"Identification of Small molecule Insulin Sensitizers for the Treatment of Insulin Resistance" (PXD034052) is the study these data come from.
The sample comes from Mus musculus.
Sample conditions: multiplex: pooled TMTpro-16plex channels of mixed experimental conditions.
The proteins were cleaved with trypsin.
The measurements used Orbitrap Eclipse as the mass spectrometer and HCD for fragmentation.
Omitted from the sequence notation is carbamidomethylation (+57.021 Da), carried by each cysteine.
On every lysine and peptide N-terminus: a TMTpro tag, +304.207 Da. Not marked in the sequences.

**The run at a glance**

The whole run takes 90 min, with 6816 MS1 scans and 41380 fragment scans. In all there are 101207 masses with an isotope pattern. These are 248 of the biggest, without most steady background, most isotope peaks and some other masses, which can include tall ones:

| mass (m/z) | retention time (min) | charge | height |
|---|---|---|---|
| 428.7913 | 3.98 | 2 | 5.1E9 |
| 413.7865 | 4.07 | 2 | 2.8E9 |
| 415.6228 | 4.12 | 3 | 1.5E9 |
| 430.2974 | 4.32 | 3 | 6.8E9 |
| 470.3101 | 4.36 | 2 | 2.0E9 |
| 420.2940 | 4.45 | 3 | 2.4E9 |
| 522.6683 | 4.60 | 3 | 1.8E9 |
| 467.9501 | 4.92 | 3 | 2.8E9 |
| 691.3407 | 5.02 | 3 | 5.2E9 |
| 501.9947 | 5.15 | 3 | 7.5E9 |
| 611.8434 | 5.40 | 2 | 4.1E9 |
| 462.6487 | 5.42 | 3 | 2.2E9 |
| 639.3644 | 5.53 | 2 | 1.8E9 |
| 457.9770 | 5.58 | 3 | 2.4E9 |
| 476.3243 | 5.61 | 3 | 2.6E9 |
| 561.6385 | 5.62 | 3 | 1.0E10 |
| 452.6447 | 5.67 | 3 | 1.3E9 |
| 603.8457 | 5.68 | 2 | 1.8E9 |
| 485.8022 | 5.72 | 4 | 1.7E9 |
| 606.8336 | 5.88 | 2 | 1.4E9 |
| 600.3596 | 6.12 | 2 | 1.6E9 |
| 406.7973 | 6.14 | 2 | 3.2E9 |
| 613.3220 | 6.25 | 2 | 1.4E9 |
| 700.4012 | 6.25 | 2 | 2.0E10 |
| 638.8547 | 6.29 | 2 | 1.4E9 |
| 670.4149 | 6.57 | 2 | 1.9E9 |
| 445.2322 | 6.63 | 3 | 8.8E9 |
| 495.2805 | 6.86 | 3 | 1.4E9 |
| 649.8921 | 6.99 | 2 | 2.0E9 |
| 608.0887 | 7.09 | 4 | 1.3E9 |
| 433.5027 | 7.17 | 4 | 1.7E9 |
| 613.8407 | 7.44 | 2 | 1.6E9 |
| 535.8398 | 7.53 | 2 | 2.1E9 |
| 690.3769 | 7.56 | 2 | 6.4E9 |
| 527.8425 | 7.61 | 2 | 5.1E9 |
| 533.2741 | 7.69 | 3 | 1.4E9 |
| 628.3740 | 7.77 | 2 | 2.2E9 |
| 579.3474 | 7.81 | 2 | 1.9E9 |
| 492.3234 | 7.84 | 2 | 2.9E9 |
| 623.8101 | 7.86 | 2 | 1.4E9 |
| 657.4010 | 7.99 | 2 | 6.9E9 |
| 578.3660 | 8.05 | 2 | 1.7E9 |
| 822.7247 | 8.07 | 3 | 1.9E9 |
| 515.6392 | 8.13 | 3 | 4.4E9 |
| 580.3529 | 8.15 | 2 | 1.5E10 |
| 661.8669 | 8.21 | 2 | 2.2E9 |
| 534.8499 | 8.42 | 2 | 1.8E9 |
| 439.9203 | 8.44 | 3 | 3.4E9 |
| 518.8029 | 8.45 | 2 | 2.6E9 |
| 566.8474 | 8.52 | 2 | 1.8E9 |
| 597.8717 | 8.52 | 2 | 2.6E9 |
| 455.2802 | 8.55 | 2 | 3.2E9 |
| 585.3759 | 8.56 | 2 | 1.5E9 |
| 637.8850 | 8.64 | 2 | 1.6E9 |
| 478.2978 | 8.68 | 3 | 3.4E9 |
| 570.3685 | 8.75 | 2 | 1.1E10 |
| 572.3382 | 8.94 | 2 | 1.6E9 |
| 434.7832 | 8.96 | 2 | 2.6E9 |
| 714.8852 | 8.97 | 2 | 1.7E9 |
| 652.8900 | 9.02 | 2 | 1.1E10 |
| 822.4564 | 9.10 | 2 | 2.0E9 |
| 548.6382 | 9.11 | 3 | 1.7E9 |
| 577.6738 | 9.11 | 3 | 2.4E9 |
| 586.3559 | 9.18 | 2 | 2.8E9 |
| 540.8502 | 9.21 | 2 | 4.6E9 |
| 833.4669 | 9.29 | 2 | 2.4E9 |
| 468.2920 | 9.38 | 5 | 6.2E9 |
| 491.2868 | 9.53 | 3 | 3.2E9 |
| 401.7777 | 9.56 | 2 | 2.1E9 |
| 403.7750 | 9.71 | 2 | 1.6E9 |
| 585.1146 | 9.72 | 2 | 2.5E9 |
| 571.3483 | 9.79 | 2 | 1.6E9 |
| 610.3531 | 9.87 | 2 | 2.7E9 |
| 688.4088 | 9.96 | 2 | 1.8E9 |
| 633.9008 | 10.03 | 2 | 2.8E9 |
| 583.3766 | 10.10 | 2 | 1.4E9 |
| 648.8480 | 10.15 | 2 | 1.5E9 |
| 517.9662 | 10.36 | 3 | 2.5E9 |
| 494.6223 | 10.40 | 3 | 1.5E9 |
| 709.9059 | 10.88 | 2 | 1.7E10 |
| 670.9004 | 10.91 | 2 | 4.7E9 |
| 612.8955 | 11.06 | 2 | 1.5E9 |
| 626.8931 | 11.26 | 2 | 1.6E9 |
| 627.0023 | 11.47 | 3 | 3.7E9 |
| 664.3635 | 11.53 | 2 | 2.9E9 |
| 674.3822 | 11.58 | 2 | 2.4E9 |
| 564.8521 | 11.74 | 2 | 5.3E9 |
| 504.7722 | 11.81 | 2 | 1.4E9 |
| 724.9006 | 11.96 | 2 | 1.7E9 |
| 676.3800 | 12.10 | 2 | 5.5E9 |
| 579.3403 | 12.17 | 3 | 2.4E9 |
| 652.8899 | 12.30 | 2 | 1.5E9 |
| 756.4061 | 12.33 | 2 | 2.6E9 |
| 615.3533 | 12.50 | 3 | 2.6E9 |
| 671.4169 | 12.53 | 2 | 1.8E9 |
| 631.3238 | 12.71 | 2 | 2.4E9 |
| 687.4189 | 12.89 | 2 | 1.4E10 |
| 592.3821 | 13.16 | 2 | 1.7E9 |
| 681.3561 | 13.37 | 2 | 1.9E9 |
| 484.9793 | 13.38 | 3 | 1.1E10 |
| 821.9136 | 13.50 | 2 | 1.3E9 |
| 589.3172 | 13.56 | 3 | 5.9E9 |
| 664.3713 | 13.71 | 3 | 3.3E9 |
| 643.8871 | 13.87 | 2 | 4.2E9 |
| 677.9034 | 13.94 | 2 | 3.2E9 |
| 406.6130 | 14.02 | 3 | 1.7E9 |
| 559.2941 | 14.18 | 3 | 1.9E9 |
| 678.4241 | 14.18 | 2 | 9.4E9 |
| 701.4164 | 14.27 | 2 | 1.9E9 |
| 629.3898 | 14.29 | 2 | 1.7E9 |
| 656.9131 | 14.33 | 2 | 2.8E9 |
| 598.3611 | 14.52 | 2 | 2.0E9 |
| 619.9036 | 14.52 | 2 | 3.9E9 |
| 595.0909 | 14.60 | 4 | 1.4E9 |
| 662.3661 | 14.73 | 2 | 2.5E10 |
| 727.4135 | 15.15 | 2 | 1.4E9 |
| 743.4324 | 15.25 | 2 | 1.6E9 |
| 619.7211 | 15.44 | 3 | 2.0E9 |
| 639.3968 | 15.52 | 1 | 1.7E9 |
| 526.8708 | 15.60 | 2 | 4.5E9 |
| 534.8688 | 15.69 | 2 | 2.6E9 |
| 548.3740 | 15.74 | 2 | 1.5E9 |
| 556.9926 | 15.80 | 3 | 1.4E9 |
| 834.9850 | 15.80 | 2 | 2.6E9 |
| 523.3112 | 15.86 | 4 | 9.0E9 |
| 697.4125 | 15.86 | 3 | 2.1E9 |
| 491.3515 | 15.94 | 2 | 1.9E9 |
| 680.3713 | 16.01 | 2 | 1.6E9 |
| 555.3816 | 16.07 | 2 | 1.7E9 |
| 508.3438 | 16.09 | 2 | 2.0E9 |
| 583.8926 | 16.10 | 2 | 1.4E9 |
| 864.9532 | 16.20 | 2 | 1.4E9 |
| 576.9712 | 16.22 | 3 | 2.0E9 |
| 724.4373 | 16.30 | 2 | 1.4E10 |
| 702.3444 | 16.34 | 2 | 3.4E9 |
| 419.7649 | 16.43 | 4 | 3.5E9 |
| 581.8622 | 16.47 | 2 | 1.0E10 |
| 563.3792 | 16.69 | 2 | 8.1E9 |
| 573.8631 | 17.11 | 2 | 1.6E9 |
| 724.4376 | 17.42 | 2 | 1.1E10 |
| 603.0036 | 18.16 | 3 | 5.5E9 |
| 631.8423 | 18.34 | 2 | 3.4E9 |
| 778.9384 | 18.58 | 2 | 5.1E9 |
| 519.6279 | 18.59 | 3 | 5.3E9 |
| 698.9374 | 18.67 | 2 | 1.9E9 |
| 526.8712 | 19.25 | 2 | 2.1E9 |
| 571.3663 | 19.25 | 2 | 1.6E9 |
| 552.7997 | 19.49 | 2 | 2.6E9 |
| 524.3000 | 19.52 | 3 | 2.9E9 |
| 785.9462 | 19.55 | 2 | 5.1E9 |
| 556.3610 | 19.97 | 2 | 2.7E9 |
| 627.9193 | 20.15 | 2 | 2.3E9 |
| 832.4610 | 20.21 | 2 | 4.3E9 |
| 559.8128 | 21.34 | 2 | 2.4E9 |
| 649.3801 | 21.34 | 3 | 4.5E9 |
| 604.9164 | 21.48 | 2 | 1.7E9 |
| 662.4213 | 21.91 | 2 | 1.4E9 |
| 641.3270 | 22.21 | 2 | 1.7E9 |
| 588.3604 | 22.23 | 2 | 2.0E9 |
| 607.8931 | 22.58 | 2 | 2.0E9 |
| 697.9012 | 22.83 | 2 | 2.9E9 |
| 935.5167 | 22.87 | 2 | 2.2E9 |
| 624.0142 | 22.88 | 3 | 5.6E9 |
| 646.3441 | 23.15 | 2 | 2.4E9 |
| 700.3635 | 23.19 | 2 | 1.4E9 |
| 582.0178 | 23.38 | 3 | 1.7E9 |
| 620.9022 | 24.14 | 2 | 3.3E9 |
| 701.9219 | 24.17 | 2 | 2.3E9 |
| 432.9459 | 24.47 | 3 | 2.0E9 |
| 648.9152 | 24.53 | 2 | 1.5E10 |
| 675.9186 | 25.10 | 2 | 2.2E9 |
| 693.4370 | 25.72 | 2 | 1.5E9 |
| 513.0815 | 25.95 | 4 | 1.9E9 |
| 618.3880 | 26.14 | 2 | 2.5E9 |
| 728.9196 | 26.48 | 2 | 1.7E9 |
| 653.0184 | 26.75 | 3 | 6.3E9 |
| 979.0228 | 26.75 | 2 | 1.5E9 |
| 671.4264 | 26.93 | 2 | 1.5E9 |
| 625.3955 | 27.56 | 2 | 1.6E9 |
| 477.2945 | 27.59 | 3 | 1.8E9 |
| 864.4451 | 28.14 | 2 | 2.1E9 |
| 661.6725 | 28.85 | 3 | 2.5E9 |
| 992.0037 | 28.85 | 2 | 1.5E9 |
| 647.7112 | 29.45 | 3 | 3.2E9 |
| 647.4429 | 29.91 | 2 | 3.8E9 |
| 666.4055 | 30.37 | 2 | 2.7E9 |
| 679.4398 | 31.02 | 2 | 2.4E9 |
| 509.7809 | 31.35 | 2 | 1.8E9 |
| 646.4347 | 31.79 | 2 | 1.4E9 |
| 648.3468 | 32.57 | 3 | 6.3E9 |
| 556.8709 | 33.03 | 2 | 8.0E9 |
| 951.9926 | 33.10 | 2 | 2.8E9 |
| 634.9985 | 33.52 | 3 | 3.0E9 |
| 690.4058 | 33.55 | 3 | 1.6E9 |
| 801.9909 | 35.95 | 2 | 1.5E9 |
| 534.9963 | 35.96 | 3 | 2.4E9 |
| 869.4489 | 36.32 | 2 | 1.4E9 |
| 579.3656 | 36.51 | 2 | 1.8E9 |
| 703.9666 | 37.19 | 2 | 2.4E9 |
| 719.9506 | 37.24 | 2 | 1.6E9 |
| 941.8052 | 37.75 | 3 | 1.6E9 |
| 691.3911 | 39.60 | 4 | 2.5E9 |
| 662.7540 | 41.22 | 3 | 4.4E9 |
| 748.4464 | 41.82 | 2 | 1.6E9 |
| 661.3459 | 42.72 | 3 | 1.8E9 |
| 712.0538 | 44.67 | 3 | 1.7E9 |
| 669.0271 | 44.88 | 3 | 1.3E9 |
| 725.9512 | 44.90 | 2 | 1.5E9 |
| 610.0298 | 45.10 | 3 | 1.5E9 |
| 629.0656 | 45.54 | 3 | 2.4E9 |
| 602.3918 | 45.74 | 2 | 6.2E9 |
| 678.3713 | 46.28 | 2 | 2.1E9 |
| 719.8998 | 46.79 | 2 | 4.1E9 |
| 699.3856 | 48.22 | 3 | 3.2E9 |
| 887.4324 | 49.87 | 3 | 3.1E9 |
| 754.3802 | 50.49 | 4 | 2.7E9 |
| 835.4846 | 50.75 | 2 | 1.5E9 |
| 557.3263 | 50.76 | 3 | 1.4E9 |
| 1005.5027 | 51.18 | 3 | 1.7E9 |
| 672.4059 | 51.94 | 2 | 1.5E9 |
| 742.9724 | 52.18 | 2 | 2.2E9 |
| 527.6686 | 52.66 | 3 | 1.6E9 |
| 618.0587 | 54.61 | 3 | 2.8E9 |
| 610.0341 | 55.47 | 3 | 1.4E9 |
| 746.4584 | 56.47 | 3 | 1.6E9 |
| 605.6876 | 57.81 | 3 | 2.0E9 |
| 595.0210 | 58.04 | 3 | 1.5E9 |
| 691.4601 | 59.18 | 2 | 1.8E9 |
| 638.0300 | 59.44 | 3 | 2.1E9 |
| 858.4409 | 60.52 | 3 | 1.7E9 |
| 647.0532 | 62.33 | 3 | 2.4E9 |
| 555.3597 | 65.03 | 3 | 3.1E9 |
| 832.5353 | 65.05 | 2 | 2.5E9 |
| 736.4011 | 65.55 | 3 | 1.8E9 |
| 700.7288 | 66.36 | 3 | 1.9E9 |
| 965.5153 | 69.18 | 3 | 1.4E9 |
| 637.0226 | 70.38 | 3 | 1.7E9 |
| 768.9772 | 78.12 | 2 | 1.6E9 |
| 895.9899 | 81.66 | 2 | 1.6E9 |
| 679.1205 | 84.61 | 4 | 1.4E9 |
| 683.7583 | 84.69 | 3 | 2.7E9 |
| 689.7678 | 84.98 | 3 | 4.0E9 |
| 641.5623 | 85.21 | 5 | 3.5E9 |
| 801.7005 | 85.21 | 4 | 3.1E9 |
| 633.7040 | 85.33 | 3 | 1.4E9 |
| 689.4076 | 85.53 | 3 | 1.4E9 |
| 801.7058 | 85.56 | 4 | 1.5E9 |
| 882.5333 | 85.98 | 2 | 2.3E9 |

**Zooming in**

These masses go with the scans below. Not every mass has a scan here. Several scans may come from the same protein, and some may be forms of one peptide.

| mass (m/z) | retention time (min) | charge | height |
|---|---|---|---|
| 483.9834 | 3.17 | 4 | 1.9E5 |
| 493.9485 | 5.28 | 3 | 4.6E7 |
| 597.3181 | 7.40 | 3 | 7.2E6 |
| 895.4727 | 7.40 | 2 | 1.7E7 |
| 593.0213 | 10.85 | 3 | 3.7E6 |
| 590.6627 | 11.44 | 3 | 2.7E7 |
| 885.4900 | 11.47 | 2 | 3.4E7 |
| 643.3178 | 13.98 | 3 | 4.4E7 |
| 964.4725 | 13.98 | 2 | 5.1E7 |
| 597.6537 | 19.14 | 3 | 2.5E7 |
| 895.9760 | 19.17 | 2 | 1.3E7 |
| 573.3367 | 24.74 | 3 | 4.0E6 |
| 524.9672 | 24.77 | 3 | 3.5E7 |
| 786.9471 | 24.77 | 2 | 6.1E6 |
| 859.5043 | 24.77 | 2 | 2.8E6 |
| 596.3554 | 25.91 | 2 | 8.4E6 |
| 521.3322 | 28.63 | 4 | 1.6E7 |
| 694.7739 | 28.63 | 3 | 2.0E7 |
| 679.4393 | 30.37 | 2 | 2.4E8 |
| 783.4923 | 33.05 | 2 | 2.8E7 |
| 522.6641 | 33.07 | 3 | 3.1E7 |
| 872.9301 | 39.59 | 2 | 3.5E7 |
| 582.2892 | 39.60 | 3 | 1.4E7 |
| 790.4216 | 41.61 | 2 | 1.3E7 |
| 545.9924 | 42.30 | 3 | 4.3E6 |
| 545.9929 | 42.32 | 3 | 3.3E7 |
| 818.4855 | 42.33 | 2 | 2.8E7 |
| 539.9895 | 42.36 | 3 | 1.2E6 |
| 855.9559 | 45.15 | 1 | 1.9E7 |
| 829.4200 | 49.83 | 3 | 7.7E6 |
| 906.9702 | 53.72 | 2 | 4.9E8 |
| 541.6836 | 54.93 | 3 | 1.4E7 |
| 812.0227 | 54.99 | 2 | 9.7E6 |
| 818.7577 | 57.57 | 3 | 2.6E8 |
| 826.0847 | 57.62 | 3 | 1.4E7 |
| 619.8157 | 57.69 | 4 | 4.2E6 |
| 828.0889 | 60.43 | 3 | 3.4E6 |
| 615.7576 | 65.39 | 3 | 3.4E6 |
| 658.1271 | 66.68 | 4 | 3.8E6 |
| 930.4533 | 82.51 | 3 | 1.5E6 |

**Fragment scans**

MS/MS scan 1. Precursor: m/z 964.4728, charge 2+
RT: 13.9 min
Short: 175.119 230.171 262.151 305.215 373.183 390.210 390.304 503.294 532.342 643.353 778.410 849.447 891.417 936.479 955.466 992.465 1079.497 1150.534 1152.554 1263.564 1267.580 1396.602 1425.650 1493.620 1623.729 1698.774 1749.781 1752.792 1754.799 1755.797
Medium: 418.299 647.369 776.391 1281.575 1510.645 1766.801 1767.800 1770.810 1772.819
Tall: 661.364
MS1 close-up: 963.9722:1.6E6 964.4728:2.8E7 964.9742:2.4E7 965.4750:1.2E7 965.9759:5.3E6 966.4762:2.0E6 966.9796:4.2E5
Fragment matches:
175.119 → y1
262.151 → y2
305.215 → tag ion
373.183 → y3-17
390.210 → y3
390.304 → a1
418.299 → b1
503.294 → y4
532.342 → b2
643.353 → y6-18
647.369 → b3
661.364 → y6
776.391 → y7
778.410 → b4
849.447 → b5
891.417 → y8
936.479 → b6
955.466 → precursor-18^2+
992.465 → y9
1079.497 → y10
1150.534 → y11
1152.554 → b8
1263.564 → y12-18
1267.580 → b9
1281.575 → y12
1396.602 → y13
1425.650 → b11
1493.620 → y14-17
1510.645 → y14
Likeliest peptide: LNDMASTDDGTLQSR
Reliability: 99%
Source protein: Ran-binding protein 3 (Ranbp3, Q9CT10)

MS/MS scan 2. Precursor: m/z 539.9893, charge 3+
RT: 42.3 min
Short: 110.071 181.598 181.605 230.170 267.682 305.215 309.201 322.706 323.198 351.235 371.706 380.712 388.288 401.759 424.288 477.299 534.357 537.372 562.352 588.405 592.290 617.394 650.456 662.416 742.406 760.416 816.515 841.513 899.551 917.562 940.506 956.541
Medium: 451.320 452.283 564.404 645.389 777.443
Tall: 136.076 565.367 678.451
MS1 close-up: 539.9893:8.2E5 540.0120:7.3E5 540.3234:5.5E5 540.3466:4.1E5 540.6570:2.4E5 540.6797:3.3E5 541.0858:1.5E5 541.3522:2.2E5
Fragment matches:
136.076 → imm(Y)
267.682 → y2^2+
305.215 → tag ion
322.706 → y3-18^2+
323.198 → y3-17^2+
380.712 → y4-17^2+
424.288 → a1
451.320 → y1
452.283 → b1
534.357 → y2
537.372 → a2
565.367 → b2
645.389 → y3-17
650.456 → a3
662.416 → y3
678.451 → b3
760.416 → y4-17
777.443 → y4
841.513 → b4
940.506 → y5
956.541 → b5
Likeliest peptide: FLLYDQT(-18.01)K
Reliability: 90%
Source protein: Polymerase delta-interacting protein 2 (Poldip2, Q91VA6)

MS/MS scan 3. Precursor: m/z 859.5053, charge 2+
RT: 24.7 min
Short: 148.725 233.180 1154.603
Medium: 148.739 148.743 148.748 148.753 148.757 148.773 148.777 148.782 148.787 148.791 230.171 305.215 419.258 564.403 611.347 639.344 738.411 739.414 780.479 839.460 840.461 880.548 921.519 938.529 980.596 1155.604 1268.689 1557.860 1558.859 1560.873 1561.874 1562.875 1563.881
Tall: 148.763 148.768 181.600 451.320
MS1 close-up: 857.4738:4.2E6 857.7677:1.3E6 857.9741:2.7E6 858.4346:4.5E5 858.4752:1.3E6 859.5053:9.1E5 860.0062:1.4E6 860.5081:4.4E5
Fragment matches:
305.215 → tag ion
419.258 → b1
451.320 → y1
564.403 → y2
611.347 → a3
639.344 → b3
738.411 → b4
780.479 → y4
839.460 → b5
938.529 → b6
980.596 → y6
1154.603 → b8
Likeliest peptide: NGYVTVSEIK
Reliability: 99%
Source protein: Vacuolar-sorting protein SNF8 (Snf8, Q9CZ28)

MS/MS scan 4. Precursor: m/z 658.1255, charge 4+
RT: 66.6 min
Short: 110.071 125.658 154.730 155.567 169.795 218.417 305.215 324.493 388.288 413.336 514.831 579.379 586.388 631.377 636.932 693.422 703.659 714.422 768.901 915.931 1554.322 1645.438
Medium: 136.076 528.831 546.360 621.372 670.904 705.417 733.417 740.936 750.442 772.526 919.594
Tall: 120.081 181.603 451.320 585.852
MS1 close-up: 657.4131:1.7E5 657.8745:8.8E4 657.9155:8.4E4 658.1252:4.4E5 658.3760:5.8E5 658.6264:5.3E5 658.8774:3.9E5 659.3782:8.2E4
Fragment matches:
110.071 → imm(H)
120.081 → imm(F)
136.076 → imm(Y)
305.215 → tag ion
451.320 → y1
528.831 → b6^2+
546.360 → b2
579.379 → y2
585.852 → b7^2+
621.372 → b8^2+
670.904 → b9^2+
693.422 → y3
705.417 → b10-18^2+
714.422 → b10^2+
733.417 → y4-17
740.936 → b11-18^2+
750.442 → y4
772.526 → b4
919.594 → b5
Likeliest peptide: QLLLFHNAVSAYFAGNQK
Reliability: 99%
Source protein: Arfaptin-2 (Arfip2, Q8K221)

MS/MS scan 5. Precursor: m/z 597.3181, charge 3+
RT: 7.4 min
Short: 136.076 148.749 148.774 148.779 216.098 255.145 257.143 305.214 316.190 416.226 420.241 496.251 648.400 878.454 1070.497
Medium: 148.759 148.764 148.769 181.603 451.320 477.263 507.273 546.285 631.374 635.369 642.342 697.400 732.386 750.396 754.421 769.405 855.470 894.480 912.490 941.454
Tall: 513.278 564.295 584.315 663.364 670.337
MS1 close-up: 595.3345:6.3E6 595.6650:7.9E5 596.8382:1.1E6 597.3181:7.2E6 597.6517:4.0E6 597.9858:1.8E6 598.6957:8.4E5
Fragment matches:
216.098 → int. SGA
255.145 → y2-17
305.214 → tag ion
420.241 → b1
507.273 → b2
564.295 → y11^2+
635.369 → a3
642.342 → y5
663.364 → b3
855.470 → y7
Likeliest peptide: DSRGSGARGLCPPR
Reliability: 90%
Source protein: Uncharacterized protein (A330084C13Rik, Q8CA43)

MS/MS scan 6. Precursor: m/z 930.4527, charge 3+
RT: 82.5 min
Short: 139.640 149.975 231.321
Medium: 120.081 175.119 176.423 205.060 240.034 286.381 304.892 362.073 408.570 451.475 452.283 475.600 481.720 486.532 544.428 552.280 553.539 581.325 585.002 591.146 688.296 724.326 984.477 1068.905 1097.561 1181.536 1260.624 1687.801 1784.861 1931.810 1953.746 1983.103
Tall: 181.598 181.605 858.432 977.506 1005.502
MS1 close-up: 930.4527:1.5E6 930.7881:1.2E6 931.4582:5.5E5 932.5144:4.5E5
Fragment matches:
120.081 → imm(F)
175.119 → y1
452.283 → b1
552.280 → y4
581.325 → b2
688.296 → int. PPESNY
724.326 → y6
858.432 → b5
977.506 → a6
984.477 → y8
1005.502 → b6
1097.561 → y9
1260.624 → y10
1687.801 → y14
1784.861 → y15
Likeliest peptide: FEYGGFPPESNYLFLGDYVDR
Reliability: 99%
Source protein: Serine/threonine-protein phosphatase PP1-alpha catalytic subunit (Ppp1ca, P62137) (or a close relative)

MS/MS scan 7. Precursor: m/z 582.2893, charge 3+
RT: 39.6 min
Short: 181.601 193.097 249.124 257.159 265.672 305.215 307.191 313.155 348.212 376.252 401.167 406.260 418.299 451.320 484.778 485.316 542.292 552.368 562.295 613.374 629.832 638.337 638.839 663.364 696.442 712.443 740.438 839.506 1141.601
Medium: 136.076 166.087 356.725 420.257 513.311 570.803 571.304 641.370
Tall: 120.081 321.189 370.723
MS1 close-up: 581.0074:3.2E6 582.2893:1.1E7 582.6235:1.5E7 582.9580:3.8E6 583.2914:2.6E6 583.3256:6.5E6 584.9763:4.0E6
Fragment matches:
120.081 → imm(F)
136.076 → imm(Y)
166.087 → y1
257.159 → b2^2+
305.215 → tag ion
313.155 → y2
321.189 → b3^2+
370.723 → b4^2+
376.252 → b1
401.167 → int. VEDG
420.257 → b5^2+
484.778 → b6^2+
485.316 → a2
513.311 → b2
542.292 → b7^2+
562.295 → b8-17^2+
570.803 → b8^2+
571.304 → b8^2+ M+1
613.374 → a3
641.370 → b3
712.443 → a4
740.438 → b4
839.506 → b5
Likeliest peptide: AHQVVEDGYEFF
Reliability: 99%
Source protein: Serine/threonine-protein phosphatase PP1-alpha catalytic subunit (Ppp1ca, P62137) (or a close relative)

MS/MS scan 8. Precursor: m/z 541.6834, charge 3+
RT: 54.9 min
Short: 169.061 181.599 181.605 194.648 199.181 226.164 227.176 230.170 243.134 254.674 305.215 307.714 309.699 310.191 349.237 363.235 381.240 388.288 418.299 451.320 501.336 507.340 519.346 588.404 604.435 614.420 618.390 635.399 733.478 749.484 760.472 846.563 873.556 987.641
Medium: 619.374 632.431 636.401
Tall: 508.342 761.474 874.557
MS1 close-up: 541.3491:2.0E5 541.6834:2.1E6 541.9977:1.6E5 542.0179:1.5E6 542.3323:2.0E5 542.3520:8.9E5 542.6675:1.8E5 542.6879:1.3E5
Fragment matches:
199.181 → int. LI-28
226.164 → y1^2+
227.176 → int. LI
243.134 → int. LE
254.674 → y2^2+
305.215 → tag ion
310.191 → y3-17^2+
418.299 → b1
451.320 → y1
501.336 → b2-18
508.342 → y2
519.346 → b2
604.435 → a3
614.420 → b3-18
618.390 → y3-18
619.374 → y3-17
632.431 → b3
636.401 → y3
733.478 → a4
749.484 → y4
761.474 → b4
846.563 → a5
874.557 → b5
987.641 → b6
Likeliest peptide: LTLELIQGK
Reliability: 99%
Source protein: DNA segment, Chr 17, human D6S56E 5 (D17H6S56E-5, A0ABJ3HKP8)

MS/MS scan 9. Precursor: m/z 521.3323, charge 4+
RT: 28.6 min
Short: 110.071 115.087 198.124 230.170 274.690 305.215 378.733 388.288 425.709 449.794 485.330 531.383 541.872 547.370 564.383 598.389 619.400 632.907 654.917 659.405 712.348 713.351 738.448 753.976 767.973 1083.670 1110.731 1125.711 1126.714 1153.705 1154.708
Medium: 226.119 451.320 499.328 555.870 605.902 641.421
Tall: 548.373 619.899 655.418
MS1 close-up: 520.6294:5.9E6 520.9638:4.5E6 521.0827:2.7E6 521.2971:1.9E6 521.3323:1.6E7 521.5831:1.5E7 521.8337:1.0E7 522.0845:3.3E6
Fragment matches:
198.124 → int. PQ-28
226.119 → int. PQ
274.690 → y2^2+
305.215 → tag ion
378.733 → y4-17^2+
449.794 → b6^2+
451.320 → y1
499.328 → b7^2+
548.373 → y2
555.870 → b8^2+
619.899 → b9^2+
655.418 → b10^2+
659.405 → y3-17
767.973 → b12^2+
1110.731 → b8
Likeliest peptide: GVLRPAVLQAPQPK
Reliability: 99%
Source protein: Ran-binding protein 3 (Ranbp3, Q9CT10)

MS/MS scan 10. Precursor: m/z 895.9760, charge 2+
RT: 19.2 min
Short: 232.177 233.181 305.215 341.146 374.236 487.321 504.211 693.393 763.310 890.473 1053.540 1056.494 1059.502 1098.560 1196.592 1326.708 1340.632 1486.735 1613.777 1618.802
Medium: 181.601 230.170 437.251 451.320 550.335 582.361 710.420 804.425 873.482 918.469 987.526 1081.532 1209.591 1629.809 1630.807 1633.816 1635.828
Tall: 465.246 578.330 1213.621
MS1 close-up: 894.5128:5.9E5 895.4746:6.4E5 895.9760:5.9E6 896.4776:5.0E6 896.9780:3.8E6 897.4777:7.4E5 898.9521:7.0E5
Fragment matches:
305.215 → tag ion
341.146 → int. PEN
451.320 → y1
465.246 → b1
504.211 → int. PENY
550.335 → a2
578.330 → b2
582.361 → y2
693.393 → y3-17
710.420 → y3
763.310 → int. PENYQM
804.425 → b4
873.482 → y4
890.473 → a5
918.469 → b5
987.526 → y5
1053.540 → a6
1081.532 → b6
1098.560 → y6-18
1196.592 → y7-17
1209.591 → b7
1213.621 → y7
1326.708 → y8
1340.632 → b8
Likeliest peptide: CLPENYQMK
Reliability: 99%
Source protein: N-alpha-acetyltransferase 10 (Naa10, Q9QY36) (or a close relative)

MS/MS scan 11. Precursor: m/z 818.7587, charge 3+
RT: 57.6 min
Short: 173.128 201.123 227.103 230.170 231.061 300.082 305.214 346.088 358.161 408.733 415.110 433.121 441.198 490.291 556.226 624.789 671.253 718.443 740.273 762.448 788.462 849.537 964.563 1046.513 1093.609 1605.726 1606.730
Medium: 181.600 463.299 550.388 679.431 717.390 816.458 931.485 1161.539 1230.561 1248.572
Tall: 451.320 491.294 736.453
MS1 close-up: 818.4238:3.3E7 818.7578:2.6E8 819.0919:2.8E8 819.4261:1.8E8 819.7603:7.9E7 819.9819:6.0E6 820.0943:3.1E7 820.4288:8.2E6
Fragment matches:
173.128 → int. SI-28
201.123 → int. SI
227.103 → int. PE
231.061 → int. DD
305.214 → tag ion
346.088 → int. DDD
358.161 → int. IED
433.121 → int. DDDS
441.198 → int. PEVD
451.320 → y1
463.299 → a1
491.294 → b1
550.388 → y2
556.226 → int. PEVDD
671.253 → int. PEVDDD
679.431 → y3
717.390 → b3
718.443 → y4-18
736.453 → y4
788.462 → a4
816.458 → b4
849.537 → y5
931.485 → b5
964.563 → y6
1046.513 → b6
1093.609 → y7
1161.539 → b7
1230.561 → b8-18
1248.572 → b8
1605.726 → b11
1606.730 → b11 M+1
Likeliest peptide: WPEVDDDSIEDLGEVK
Reliability: 99%
Source protein: Density-regulated protein (Denr, Q9CQJ6)

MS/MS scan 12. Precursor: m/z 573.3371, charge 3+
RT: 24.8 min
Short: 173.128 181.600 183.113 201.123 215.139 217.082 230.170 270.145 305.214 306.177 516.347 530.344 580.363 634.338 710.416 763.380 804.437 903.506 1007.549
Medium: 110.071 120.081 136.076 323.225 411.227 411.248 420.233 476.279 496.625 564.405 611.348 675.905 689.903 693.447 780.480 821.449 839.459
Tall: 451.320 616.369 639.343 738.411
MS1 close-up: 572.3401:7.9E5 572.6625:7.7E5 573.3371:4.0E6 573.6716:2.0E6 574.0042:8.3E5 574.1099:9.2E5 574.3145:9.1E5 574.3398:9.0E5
The same neutral mass as scan 3, at another charge and at about the same time. Recurring here: scan 3's b3, b4, b5, y1, y2 and y4.
Fragment matches:
136.076 → imm(Y)
173.128 → int. VT-28
183.113 → int. VT-18
201.123 → int. VT
217.082 → int. SE
305.214 → tag ion
451.320 → y1
476.279 → b2
564.405 → y2
611.348 → a3
639.343 → b3
693.447 → y3
710.416 → a4
738.411 → b4
780.480 → y4
821.449 → b5-18
839.459 → b5
1007.549 → b7-18
Likeliest peptide: NGYVTVSEIK
Reliability: 99%
Source protein: Vacuolar-sorting protein SNF8 (Snf8, Q9CZ28)

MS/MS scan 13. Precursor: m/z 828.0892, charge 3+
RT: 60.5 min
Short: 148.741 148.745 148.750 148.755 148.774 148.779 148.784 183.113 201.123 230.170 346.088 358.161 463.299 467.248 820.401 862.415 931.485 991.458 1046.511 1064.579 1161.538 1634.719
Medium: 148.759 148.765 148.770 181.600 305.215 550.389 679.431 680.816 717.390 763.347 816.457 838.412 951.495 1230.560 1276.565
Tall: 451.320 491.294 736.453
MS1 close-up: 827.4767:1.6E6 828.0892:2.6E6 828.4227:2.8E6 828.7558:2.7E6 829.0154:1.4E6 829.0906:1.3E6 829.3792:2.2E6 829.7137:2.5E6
Compared with scan 11, this peptide measures about 27.99 Da heavier. Recurring here: scan 11's b4, b5, b6, b7, y1, y2, y3 and y4. Moved by the same mass: scan 11's b8 to 1276.565.
Fragment matches:
305.215 → tag ion
346.088 → int. DDD
358.161 → int. S(+27.99)IE
451.320 → y1
463.299 → a1
491.294 → b1
550.389 → y2
679.431 → y3
717.390 → b3
736.453 → y4
816.457 → b4
931.485 → b5
1046.511 → b6
1161.538 → b7
1276.565 → b8
Likeliest peptide: WPEVDDDS(+27.99)IEDLGEVK
Reliability: 90%
Source protein: Density-regulated protein (Denr, Q9CQJ6)

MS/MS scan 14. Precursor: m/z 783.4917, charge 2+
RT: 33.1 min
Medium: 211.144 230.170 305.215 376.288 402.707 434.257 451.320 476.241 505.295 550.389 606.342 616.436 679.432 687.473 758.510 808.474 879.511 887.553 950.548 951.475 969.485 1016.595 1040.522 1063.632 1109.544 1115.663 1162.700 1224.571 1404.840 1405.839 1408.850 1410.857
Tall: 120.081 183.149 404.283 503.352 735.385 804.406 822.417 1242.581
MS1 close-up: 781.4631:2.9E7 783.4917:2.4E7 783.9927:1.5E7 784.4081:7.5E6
Fragment matches:
305.215 → tag ion
376.288 → a1
404.283 → b1
451.320 → y1
503.352 → b2
550.389 → y2
616.436 → b3
679.432 → y3
687.473 → b4
758.510 → b5
808.474 → y4
879.511 → y5
887.553 → b6
950.548 → y6
1016.595 → b7
1063.632 → y7
1115.663 → b8
1162.700 → y8
Likeliest peptide: VVLAAEEVK
Reliability: 99%
Source protein: Transport and Golgi organization protein 1 homolog (Mia3, Q8BI84)

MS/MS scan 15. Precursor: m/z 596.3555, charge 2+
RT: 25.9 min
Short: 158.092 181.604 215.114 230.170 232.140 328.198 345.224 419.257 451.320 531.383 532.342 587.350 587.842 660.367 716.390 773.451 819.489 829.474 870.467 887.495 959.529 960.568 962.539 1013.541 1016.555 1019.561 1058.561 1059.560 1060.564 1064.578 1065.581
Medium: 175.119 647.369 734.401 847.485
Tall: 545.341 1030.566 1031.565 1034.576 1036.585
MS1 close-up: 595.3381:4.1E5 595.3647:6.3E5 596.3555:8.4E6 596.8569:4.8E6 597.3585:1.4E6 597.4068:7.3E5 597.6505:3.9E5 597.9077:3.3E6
Fragment matches:
158.092 → y1-17
175.119 → y1
215.114 → y2-17
232.140 → y2
328.198 → y3-17
345.224 → y3
419.257 → b1
532.342 → b2
545.341 → y5
587.350 → precursor-18^2+
587.842 → precursor-17^2+
647.369 → b3
660.367 → y6
716.390 → b4-18
734.401 → b4
773.451 → y7
819.489 → a5
829.474 → b5-18
847.485 → b5
960.568 → b6
Likeliest peptide: NLDSIIGR
Reliability: 99%
Source protein: Serine/threonine-protein phosphatase PP1-alpha catalytic subunit (Ppp1ca, P62137)

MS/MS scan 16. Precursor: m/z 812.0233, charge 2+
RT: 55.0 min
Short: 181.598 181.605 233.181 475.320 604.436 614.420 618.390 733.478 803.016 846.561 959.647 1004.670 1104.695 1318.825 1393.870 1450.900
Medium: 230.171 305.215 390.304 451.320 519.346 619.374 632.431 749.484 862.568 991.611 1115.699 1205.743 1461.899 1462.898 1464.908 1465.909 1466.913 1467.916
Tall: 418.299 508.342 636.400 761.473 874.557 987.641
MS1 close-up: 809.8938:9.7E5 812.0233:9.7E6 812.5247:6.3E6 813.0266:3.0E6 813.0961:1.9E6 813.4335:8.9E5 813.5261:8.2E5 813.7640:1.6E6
The same neutral mass as scan 8, at another charge and at about the same time. Shared peaks include scan 8's b3, b4, b5, b6, y1, y2, y3 and y4.
Fragment matches:
305.215 → tag ion
390.304 → a1
418.299 → b1
451.320 → y1
508.342 → y2
519.346 → b2
604.436 → a3
614.420 → b3-18
618.390 → y3-18
619.374 → y3-17
632.431 → b3
636.400 → y3
733.478 → a4
749.484 → y4
761.473 → b4
803.016 → precursor-18^2+
846.561 → a5
862.568 → y5
874.557 → b5
959.647 → a6
987.641 → b6
991.611 → y6
1104.695 → y7
1115.699 → b7
1205.743 → y8
Likeliest peptide: LTLELIQGK
Reliability: 99%
Source protein: DNA segment, Chr 17, human D6S56E 5 (D17H6S56E-5, A0ABJ3HKP8)

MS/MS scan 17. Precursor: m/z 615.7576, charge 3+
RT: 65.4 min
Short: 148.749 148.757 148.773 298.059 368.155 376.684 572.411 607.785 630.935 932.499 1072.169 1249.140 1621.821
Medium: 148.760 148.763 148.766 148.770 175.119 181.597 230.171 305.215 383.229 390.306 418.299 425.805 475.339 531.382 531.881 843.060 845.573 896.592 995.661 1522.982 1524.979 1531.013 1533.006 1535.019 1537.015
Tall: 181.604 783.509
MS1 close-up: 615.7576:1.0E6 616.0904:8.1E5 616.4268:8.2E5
Fragment matches:
175.119 → y1
305.215 → tag ion
383.229 → int. PTLA
390.306 → a1
418.299 → b1
425.805 → b2^2+
475.339 → b3^2+
531.881 → b4^2+
630.935 → b6^2+
783.509 → y7
896.592 → y8
995.661 → y9
Likeliest peptide: IKVIPTLALLR
Reliability: 99%
Source protein: Thioredoxin domain-containing protein 9 (Txndc9, Q9CQ79)

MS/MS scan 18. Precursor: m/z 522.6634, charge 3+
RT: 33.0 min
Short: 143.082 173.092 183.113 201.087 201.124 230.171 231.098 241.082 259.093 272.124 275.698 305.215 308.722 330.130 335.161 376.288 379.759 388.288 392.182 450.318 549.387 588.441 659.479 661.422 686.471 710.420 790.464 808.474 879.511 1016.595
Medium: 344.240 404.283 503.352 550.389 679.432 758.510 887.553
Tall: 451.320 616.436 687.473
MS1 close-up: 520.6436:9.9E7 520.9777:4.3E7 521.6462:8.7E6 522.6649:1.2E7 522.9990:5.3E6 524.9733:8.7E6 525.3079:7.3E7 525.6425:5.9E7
Same neutral mass as scan 14, at another charge and at about the same time. Recurring here: scan 14's b5, b6, b7, y1, y2, y3, y4 and y5.
Fragment matches:
143.082 → int. AA
173.092 → int. AE-28
201.087 → int. AE
231.098 → int. EE-28
241.082 → int. EE-18
259.093 → int. EE
272.124 → int. AAE
275.698 → y2^2+
305.215 → tag ion
330.130 → int. AEE
376.288 → a1
404.283 → b1
451.320 → y1
503.352 → b2
550.389 → y2
588.441 → a3
616.436 → b3
659.479 → a4
661.422 → y3-18
679.432 → y3
687.473 → b4
758.510 → b5
790.464 → y4-18
808.474 → y4
879.511 → y5
887.553 → b6
1016.595 → b7
Likeliest peptide: VVLAAEEVK
Reliability: 99%
Source protein: Transport and Golgi organization protein 1 homolog (Mia3, Q8BI84)

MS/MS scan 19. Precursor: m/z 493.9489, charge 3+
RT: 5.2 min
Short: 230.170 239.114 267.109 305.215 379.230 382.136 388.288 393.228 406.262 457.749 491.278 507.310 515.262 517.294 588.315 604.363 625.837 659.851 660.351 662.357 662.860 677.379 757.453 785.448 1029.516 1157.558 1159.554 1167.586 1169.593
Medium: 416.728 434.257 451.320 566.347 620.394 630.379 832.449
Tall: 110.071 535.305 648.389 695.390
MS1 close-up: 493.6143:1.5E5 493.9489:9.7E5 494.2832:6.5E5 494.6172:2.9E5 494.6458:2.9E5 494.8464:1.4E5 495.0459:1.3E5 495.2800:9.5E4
Fragment matches:
110.071 → imm(H)
239.114 → int. HE-28
267.109 → int. HE
305.215 → tag ion
382.136 → int. HED
393.228 → b4^2+
406.262 → a1
416.728 → y4^2+
434.257 → b1
451.320 → y1
457.749 → b5^2+
507.310 → a2
515.262 → b6^2+
517.294 → b2-18
535.305 → b2
566.347 → y2
620.394 → a3
630.379 → b3-18
648.389 → b3
677.379 → y3-18
695.390 → y3
757.453 → a4
785.448 → b4
832.449 → y4
1029.516 → b6
Likeliest peptide: ETLHEDK
Reliability: 99%
Source protein: Transport and Golgi organization protein 1 homolog (Mia3, Q8BI84)

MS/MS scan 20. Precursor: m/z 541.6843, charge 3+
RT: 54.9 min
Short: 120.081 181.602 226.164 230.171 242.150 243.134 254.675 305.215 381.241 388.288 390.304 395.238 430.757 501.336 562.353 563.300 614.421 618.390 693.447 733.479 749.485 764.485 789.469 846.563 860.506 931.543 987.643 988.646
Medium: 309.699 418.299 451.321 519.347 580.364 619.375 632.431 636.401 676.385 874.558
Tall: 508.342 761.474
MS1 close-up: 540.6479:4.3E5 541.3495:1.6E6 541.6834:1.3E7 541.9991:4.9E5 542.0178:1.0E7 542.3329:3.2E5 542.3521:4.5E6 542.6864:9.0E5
Same neutral mass as scan 16, at another charge and at about the same time. The peaks in common include scan 16's b3, b4, b5, b6, y1, y2, y3 and y4.
Fragment matches:
226.164 → y1^2+
242.150 → int. IQ
243.134 → int. LE
254.675 → y2^2+
305.215 → tag ion
390.304 → a1
418.299 → b1
451.321 → y1
501.336 → b2-18
508.342 → y2
519.347 → b2
614.421 → b3-18
618.390 → y3-18
619.375 → y3-17
632.431 → b3
636.401 → y3
733.479 → a4
749.485 → y4
761.474 → b4
846.563 → a5
874.558 → b5
987.643 → b6
Likeliest peptide: LTLELIQGK
Reliability: 99%
Source protein: DNA segment, Chr 17, human D6S56E 5 (D17H6S56E-5, A0ABJ3HKP8)

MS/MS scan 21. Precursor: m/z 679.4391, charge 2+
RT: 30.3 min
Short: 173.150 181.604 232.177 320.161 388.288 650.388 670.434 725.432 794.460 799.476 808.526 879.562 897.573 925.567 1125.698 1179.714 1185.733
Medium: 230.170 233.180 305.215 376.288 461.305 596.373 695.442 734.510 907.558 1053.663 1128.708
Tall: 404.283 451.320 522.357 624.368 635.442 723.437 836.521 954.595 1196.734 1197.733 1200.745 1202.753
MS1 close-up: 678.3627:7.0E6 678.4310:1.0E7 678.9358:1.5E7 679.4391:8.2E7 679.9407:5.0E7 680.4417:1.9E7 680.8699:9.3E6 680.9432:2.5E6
Fragment matches:
305.215 → tag ion
320.161 → int. GYV
376.288 → a1
404.283 → b1
451.320 → y1
461.305 → b2
522.357 → y2
596.373 → a3
624.368 → b3
635.442 → y3
670.434 → precursor-18^2+
695.442 → a4
723.437 → b4
734.510 → y4
808.526 → a5
836.521 → b5
879.562 → a6
897.573 → y5
907.558 → b6
954.595 → y6
Likeliest peptide: VGYVLAK
Reliability: 99%
Source protein: N-alpha-acetyltransferase 10 (Naa10, Q9QY36) (or a close relative)

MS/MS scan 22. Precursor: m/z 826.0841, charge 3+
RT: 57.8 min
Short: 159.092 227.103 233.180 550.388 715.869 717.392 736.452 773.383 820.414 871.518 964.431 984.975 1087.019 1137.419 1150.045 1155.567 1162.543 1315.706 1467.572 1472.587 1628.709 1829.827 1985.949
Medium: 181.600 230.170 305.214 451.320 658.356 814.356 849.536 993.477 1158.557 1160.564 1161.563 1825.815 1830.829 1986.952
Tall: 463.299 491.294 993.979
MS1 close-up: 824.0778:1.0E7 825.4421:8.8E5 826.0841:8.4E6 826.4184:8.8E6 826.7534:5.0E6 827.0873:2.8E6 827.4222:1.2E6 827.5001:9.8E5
Against scan 11, the neutral mass is about 21.98 Da heavier. The peaks in common include that scan's b1, b3, y1, y2, y4 and y5.
Fragment matches:
159.092 → imm(W)
227.103 → int. PE
305.214 → tag ion
451.320 → y1
463.299 → a1
491.294 → b1
550.388 → y2
658.356 → y9^2+
715.869 → y10^2+
717.392 → b3
736.452 → y4
773.383 → y11^2+
820.414 → precursor-17^3+
849.536 → y5
993.477 → y15^2+
993.979 → y15^2+ M+1
1315.706 → y9
1985.949 → y15
Likeliest peptide: WPEVDDDSIEDLGEVK with a sodium ion in place of a proton (+21.982 Da) (unlocalised)
Reliability: 90%
Source protein: Density-regulated protein (Denr, Q9CQJ6)

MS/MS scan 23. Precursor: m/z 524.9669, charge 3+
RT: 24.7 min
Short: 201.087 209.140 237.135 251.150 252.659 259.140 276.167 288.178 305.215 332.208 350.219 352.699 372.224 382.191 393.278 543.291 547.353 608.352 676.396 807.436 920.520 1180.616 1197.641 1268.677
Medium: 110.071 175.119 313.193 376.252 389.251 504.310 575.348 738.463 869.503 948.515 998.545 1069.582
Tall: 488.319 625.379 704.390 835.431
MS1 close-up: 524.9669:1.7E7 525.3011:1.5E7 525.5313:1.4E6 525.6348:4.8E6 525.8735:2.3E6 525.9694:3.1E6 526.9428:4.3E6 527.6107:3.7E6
Fragment matches:
110.071 → imm(H)
175.119 → y1
201.087 → int. AE
209.140 → int. HV-28
237.135 → int. HV
251.150 → int. LH
259.140 → y2-17
276.167 → y2
305.215 → tag ion
313.193 → y5^2+
350.219 → int. LHV
372.224 → y3-17
376.252 → b1
382.191 → int. MLH
389.251 → y3
488.319 → y4
504.310 → b2
543.291 → b7^2+
547.353 → a3
575.348 → b3
608.352 → y5-17
625.379 → y5
676.396 → a4
704.390 → b4
738.463 → y6
807.436 → a5
835.431 → b5
869.503 → y7
920.520 → a6
948.515 → b6
998.545 → y8
1069.582 → y9
1180.616 → y10-17
1197.641 → y10
Likeliest peptide: AQAEMLHVLTR
Reliability: 99%
Source protein: Sphingomyelin phosphodiesterase 2 (Smpd2, O70572)

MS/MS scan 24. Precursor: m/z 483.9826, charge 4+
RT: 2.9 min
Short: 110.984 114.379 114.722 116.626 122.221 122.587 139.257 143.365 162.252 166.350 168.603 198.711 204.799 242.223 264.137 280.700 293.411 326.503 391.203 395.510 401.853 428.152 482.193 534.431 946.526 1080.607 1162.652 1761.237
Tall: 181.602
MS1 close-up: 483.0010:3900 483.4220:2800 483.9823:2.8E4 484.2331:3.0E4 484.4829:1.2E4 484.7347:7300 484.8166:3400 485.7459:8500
Fragment matches: no ion series assigned
Likeliest peptide: unidentified

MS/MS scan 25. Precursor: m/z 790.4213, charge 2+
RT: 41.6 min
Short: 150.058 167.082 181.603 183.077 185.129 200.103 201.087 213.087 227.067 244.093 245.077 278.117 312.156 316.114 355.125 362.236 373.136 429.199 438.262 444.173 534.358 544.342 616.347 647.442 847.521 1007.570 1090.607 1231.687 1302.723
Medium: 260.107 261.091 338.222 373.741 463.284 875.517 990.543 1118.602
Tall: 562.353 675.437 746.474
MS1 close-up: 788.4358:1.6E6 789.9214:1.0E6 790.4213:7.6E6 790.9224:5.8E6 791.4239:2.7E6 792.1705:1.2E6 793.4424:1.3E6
Fragment matches:
150.058 → y1
183.077 → int. AE-18
185.129 → int. LA
200.103 → int. AQ
201.087 → int. AE
227.067 → int. ED-18
244.093 → int. DQ
245.077 → int. ED
260.107 → y2-18
261.091 → y2-17
278.117 → y2
316.114 → int. AED
355.125 → int. EDQ-18
362.236 → b1
373.136 → int. EDQ
429.199 → int. LAED
444.173 → int. AEDQ
463.284 → b2
534.358 → a3
544.342 → b3-18
562.353 → b3
647.442 → a4
675.437 → b4
746.474 → b5
847.521 → a6
875.517 → b6
990.543 → b7
1090.607 → a8
1118.602 → b8
1231.687 → b9
1302.723 → b10
Likeliest peptide: GTVLAEDQLAQM
Reliability: 99%
Source protein: Vacuolar-sorting protein SNF8 (Snf8, Q9CZ28)

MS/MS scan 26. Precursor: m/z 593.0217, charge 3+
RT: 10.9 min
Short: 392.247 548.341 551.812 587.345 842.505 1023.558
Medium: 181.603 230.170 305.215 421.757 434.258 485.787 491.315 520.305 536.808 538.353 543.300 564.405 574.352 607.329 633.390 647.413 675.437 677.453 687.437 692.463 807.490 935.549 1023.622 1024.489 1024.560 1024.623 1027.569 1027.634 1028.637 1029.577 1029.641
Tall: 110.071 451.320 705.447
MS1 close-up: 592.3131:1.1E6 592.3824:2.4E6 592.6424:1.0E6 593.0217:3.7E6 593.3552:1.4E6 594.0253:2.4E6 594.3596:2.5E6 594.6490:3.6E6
Fragment matches:
110.071 → imm(H)
305.215 → tag ion
392.247 → b1
421.757 → b5^2+
451.320 → y1
485.787 → b6^2+
491.315 → b2
536.808 → y6^2+
543.300 → b7^2+
564.405 → y2
574.352 → b3-18
587.345 → precursor-17^3+
607.329 → b8^2+
675.437 → y3-17
677.453 → a4
687.437 → b4-18
692.463 → y3
705.447 → b4
807.490 → y4
842.505 → b5
935.549 → y5
Likeliest peptide: SVTLHQDQLK
Reliability: 99%
Source protein: Diphosphomevalonate decarboxylase (Mvd, Q99JF5)

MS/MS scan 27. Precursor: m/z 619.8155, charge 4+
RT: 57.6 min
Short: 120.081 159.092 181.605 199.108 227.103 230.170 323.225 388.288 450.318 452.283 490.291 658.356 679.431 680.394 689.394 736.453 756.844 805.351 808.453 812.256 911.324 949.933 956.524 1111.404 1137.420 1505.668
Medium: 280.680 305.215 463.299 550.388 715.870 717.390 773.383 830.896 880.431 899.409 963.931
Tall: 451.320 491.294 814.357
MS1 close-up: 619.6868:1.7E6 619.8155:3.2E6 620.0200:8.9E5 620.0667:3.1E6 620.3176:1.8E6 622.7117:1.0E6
The same neutral mass as scan 22, at another charge and at about the same time. A modification may sit on another residue here, which would move the fragments between the two sites. Shared peaks include that scan's b1, b3, y1, y2, y4, y10^2+ and y11^2+.
Fragment matches:
159.092 → imm(W)
199.108 → int. PE-28
227.103 → int. PE
305.215 → tag ion
451.320 → y1
463.299 → a1
491.294 → b1
550.388 → y2
679.431 → y3
689.394 → a3
715.870 → y10^2+
717.390 → b3
736.453 → y4
773.383 → y11^2+
830.896 → y12^2+
880.431 → y13^2+
Likeliest peptide: WPEVDDDSIEDLGEVK with a sodium ion in place of a proton (+21.982 Da) (unlocalised)
Reliability: 90%
Source protein: Density-regulated protein (Denr, Q9CQJ6)

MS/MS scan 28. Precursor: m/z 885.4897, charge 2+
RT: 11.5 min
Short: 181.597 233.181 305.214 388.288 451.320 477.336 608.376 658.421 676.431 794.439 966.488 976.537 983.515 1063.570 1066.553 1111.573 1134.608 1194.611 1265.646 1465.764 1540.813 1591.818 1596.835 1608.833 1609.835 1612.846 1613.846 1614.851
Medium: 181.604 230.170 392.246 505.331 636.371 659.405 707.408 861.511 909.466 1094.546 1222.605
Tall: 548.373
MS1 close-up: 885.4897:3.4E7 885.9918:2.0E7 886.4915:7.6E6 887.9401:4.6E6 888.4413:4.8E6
Fragment matches:
305.214 → tag ion
392.246 → b1
451.320 → y1
477.336 → a2
505.331 → b2
548.373 → y2
608.376 → a3
636.371 → b3
658.421 → y3-18
659.405 → y3-17
676.431 → y3
707.408 → b4
794.439 → b5
861.511 → y5
909.466 → b6
966.488 → b7
976.537 → y6
1063.570 → y7
1066.553 → a8
1094.546 → b8
1134.608 → y8
1194.611 → a9
1222.605 → b9
1265.646 → y9
Likeliest peptide: SLMASDGQQPK
Reliability: 99%
Source protein: Sspn protein (Sspn, Q8VDN8)

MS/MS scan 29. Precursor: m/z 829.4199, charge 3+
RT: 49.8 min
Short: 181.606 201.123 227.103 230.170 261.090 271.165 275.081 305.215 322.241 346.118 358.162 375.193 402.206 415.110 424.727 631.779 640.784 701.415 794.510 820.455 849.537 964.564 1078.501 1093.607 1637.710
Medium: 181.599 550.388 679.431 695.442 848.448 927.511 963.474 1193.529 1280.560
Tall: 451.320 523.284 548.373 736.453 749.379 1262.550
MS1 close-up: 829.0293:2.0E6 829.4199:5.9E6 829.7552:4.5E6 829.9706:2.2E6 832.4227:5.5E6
Compared with scan 11, this peptide measures about 31.98 Da heavier. Shared peaks include scan 11's y1, y2, y3, y4, y5, y6 and y7. Moved by the same mass: that scan's b1 to 523.284, b3 to 749.379, b4 to 848.448, b5 to 963.474, b6 to 1078.501.
Fragment matches:
201.123 → int. SI
227.103 → int. PE
305.215 → tag ion
358.162 → int. IED
451.320 → y1
523.284 → b1
550.388 → y2
679.431 → y3
736.453 → y4
749.379 → b3
820.455 → a4
848.448 → b4
849.537 → y5
963.474 → b5
964.564 → y6
1078.501 → b6
1093.607 → y7
1193.529 → b7
1262.550 → b8-18
1280.560 → b8
1637.710 → b11
Likeliest peptide: W(+31.99)PEVDDDSIEDLGEVK
Reliability: 90%
Source protein: Density-regulated protein (Denr, Q9CQJ6)

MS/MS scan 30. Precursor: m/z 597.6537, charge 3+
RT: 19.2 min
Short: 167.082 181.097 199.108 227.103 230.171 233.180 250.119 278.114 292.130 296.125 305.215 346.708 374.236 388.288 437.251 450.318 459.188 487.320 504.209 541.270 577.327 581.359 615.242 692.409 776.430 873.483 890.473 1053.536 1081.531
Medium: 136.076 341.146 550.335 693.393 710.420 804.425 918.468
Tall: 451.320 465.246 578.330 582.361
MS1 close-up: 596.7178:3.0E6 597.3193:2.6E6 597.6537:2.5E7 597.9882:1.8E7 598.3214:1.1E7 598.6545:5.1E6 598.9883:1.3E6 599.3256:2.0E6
Same neutral mass as scan 10, in a different charge state and at about the same time. The peaks in common include that scan's b2, b4, b5, b6, y1, y2, y3 and y4.
Fragment matches:
136.076 → imm(Y)
199.108 → int. PE-28
227.103 → int. PE
250.119 → int. NY-28
278.114 → int. NY
292.130 → int. YQ
305.215 → tag ion
341.146 → int. PEN
451.320 → y1
465.246 → b1
504.209 → int. PENY
550.335 → a2
578.330 → b2
582.361 → y2
692.409 → y3-18
693.393 → y3-17
710.420 → y3
776.430 → a4
804.425 → b4
873.483 → y4
890.473 → a5
918.468 → b5
1053.536 → a6
1081.531 → b6
Likeliest peptide: CLPENYQMK
Reliability: 99%
Source protein: N-alpha-acetyltransferase 10 (Naa10, Q9QY36) (or a close relative)

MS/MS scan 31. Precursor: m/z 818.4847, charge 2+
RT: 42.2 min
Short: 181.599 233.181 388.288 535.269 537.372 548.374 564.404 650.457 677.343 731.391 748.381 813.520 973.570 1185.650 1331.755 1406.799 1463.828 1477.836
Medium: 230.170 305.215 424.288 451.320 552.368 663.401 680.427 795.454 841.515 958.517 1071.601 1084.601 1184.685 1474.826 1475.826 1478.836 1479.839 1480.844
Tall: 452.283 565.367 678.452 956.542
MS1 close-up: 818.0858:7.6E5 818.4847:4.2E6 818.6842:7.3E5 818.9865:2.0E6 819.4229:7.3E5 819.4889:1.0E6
Relative to scan 2, the neutral mass is about 18.01 Da heavier. The peaks in common include that scan's b1, b2, b3, b4, b5 and y1. Shifted by that mass: scan 2's y2 to 552.368, y3 to 680.427, y4 to 795.454, y5 to 958.517.
Fragment matches:
305.215 → tag ion
424.288 → a1
451.320 → y1
452.283 → b1
537.372 → a2
552.368 → y2
565.367 → b2
650.457 → a3
663.401 → y3-17
678.452 → b3
680.427 → y3
795.454 → y4
813.520 → a4
841.515 → b4
956.542 → b5
958.517 → y5
1071.601 → y6
1084.601 → b6
1184.685 → y7
1185.650 → b7
Likeliest peptide: FLLYDQTK
Reliability: 99%
Source protein: Polymerase delta-interacting protein 2 (Poldip2, Q91VA6)

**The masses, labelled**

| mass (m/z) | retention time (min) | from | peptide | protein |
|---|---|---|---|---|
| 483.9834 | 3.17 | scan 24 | unassigned | - |
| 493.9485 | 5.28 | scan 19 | ETLHEDK | Mia3 |
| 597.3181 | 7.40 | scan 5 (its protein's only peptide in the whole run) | DSRGSGARGLCPPR | Uncharacterized protein (Q8CA43) (rests on one peptide) |
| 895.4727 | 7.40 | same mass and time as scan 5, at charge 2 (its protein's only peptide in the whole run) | DSRGSGARGLCPPR | Uncharacterized protein (Q8CA43) (rests on one peptide) |
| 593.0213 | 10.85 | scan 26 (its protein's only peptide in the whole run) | SVTLHQDQLK | Mvd (rests on one peptide) |
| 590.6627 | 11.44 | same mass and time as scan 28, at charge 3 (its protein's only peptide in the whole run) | SLMASDGQQPK | Sspn (rests on one peptide) |
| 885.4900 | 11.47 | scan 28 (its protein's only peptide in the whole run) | SLMASDGQQPK | Sspn (rests on one peptide) |
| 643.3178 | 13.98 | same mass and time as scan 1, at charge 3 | LNDMASTDDGTLQSR | Ranbp3 |
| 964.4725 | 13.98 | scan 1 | LNDMASTDDGTLQSR | Ranbp3 |
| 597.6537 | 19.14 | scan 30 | CLPENYQMK | Naa10 (or a close relative) |
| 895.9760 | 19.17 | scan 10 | CLPENYQMK | Naa10 (or a close relative) |
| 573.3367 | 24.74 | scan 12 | NGYVTVSEIK | Snf8 |
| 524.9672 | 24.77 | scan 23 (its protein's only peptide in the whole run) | AQAEMLHVLTR | Smpd2 (rests on one peptide) |
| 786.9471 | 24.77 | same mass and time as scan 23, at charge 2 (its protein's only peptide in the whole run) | AQAEMLHVLTR | Smpd2 (rests on one peptide) |
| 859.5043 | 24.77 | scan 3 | NGYVTVSEIK | Snf8 |
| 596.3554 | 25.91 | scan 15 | NLDSIIGR | Ppp1ca |
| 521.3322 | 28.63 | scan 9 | GVLRPAVLQAPQPK | Ranbp3 |
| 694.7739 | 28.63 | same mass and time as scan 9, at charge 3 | GVLRPAVLQAPQPK | Ranbp3 |
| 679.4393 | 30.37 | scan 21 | VGYVLAK | Naa10 (or a close relative) |
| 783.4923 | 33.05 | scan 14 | VVLAAEEVK | Mia3 |
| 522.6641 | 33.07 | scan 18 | VVLAAEEVK | Mia3 |
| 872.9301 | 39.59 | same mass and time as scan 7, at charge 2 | AHQVVEDGYEFF | Ppp1ca (or a close relative) |
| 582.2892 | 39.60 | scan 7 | AHQVVEDGYEFF | Ppp1ca (or a close relative) |
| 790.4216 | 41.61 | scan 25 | GTVLAEDQLAQM | Snf8 |
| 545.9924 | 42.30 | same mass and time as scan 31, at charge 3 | FLLYDQTK | Poldip2 |
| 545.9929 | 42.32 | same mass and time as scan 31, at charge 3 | FLLYDQTK | Poldip2 |
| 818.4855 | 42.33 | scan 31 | FLLYDQTK | Poldip2 |
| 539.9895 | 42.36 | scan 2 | FLLYDQT(-18.01)K | Poldip2 |
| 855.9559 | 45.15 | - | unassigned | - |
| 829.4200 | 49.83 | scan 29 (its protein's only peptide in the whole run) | W(+31.99)PEVDDDSIEDLGEVK | Denr (rests on one peptide) |
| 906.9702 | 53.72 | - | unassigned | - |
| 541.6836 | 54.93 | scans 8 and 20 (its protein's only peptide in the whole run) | LTLELIQGK | D17H6S56E-5 (rests on one peptide) |
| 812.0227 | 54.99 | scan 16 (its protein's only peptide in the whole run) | LTLELIQGK | D17H6S56E-5 (rests on one peptide) |
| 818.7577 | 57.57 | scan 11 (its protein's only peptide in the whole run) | WPEVDDDSIEDLGEVK | Denr (rests on one peptide) |
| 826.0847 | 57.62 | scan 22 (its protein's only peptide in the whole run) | WPEVDDDSIEDLGEVK with a sodium ion in place of a proton (+21.982 Da); the site is not settled | Denr (rests on one peptide) |
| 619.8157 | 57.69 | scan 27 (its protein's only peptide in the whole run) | WPEVDDDSIEDLGEVK plus a sodium ion in place of a proton (+21.982 Da), site not determined | Denr (rests on one peptide) |
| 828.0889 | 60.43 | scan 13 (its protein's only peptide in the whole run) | WPEVDDDS(+27.99)IEDLGEVK | Denr (rests on one peptide) |
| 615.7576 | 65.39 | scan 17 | IKVIPTLALLR | Txndc9 |
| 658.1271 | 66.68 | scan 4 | QLLLFHNAVSAYFAGNQK | Arfip2 |
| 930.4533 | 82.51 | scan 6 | FEYGGFPPESNYLFLGDYVDR | Ppp1ca (or a close relative) |

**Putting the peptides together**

- Scans 1 and 9: 2 peptides of Ran-binding protein 3 (Ranbp3, Q9CT10). These scans cover residues 97-110 and 352-366 of its 491 residues.
- Scans 3, 12 and 25: 2 peptides of Vacuolar-sorting protein SNF8 (Snf8, Q9CZ28). These scans cover residues 25-36 and 190-199 of its 258 residues.
- Scans 6, 7 and 15: 3 peptides of Serine/threonine-protein phosphatase PP1-alpha catalytic subunit (Ppp1ca, P62137). These scans cover residues 8-15, 76-96 and 247-258 of its 330 residues. 2 of the peptides could also come from a close relative.
- Scans 10, 21 and 30: 2 peptides of N-alpha-acetyltransferase 10 (Naa10, Q9QY36). These scans cover residues 21-29 and 53-59 of its 235 residues. Each could also come from a close relative.
- Scans 14, 18 and 19: 2 peptides of Transport and Golgi organization protein 1 homolog (Mia3, Q8BI84). These scans cover residues 523-529 and 1586-1594 of its 1930 residues.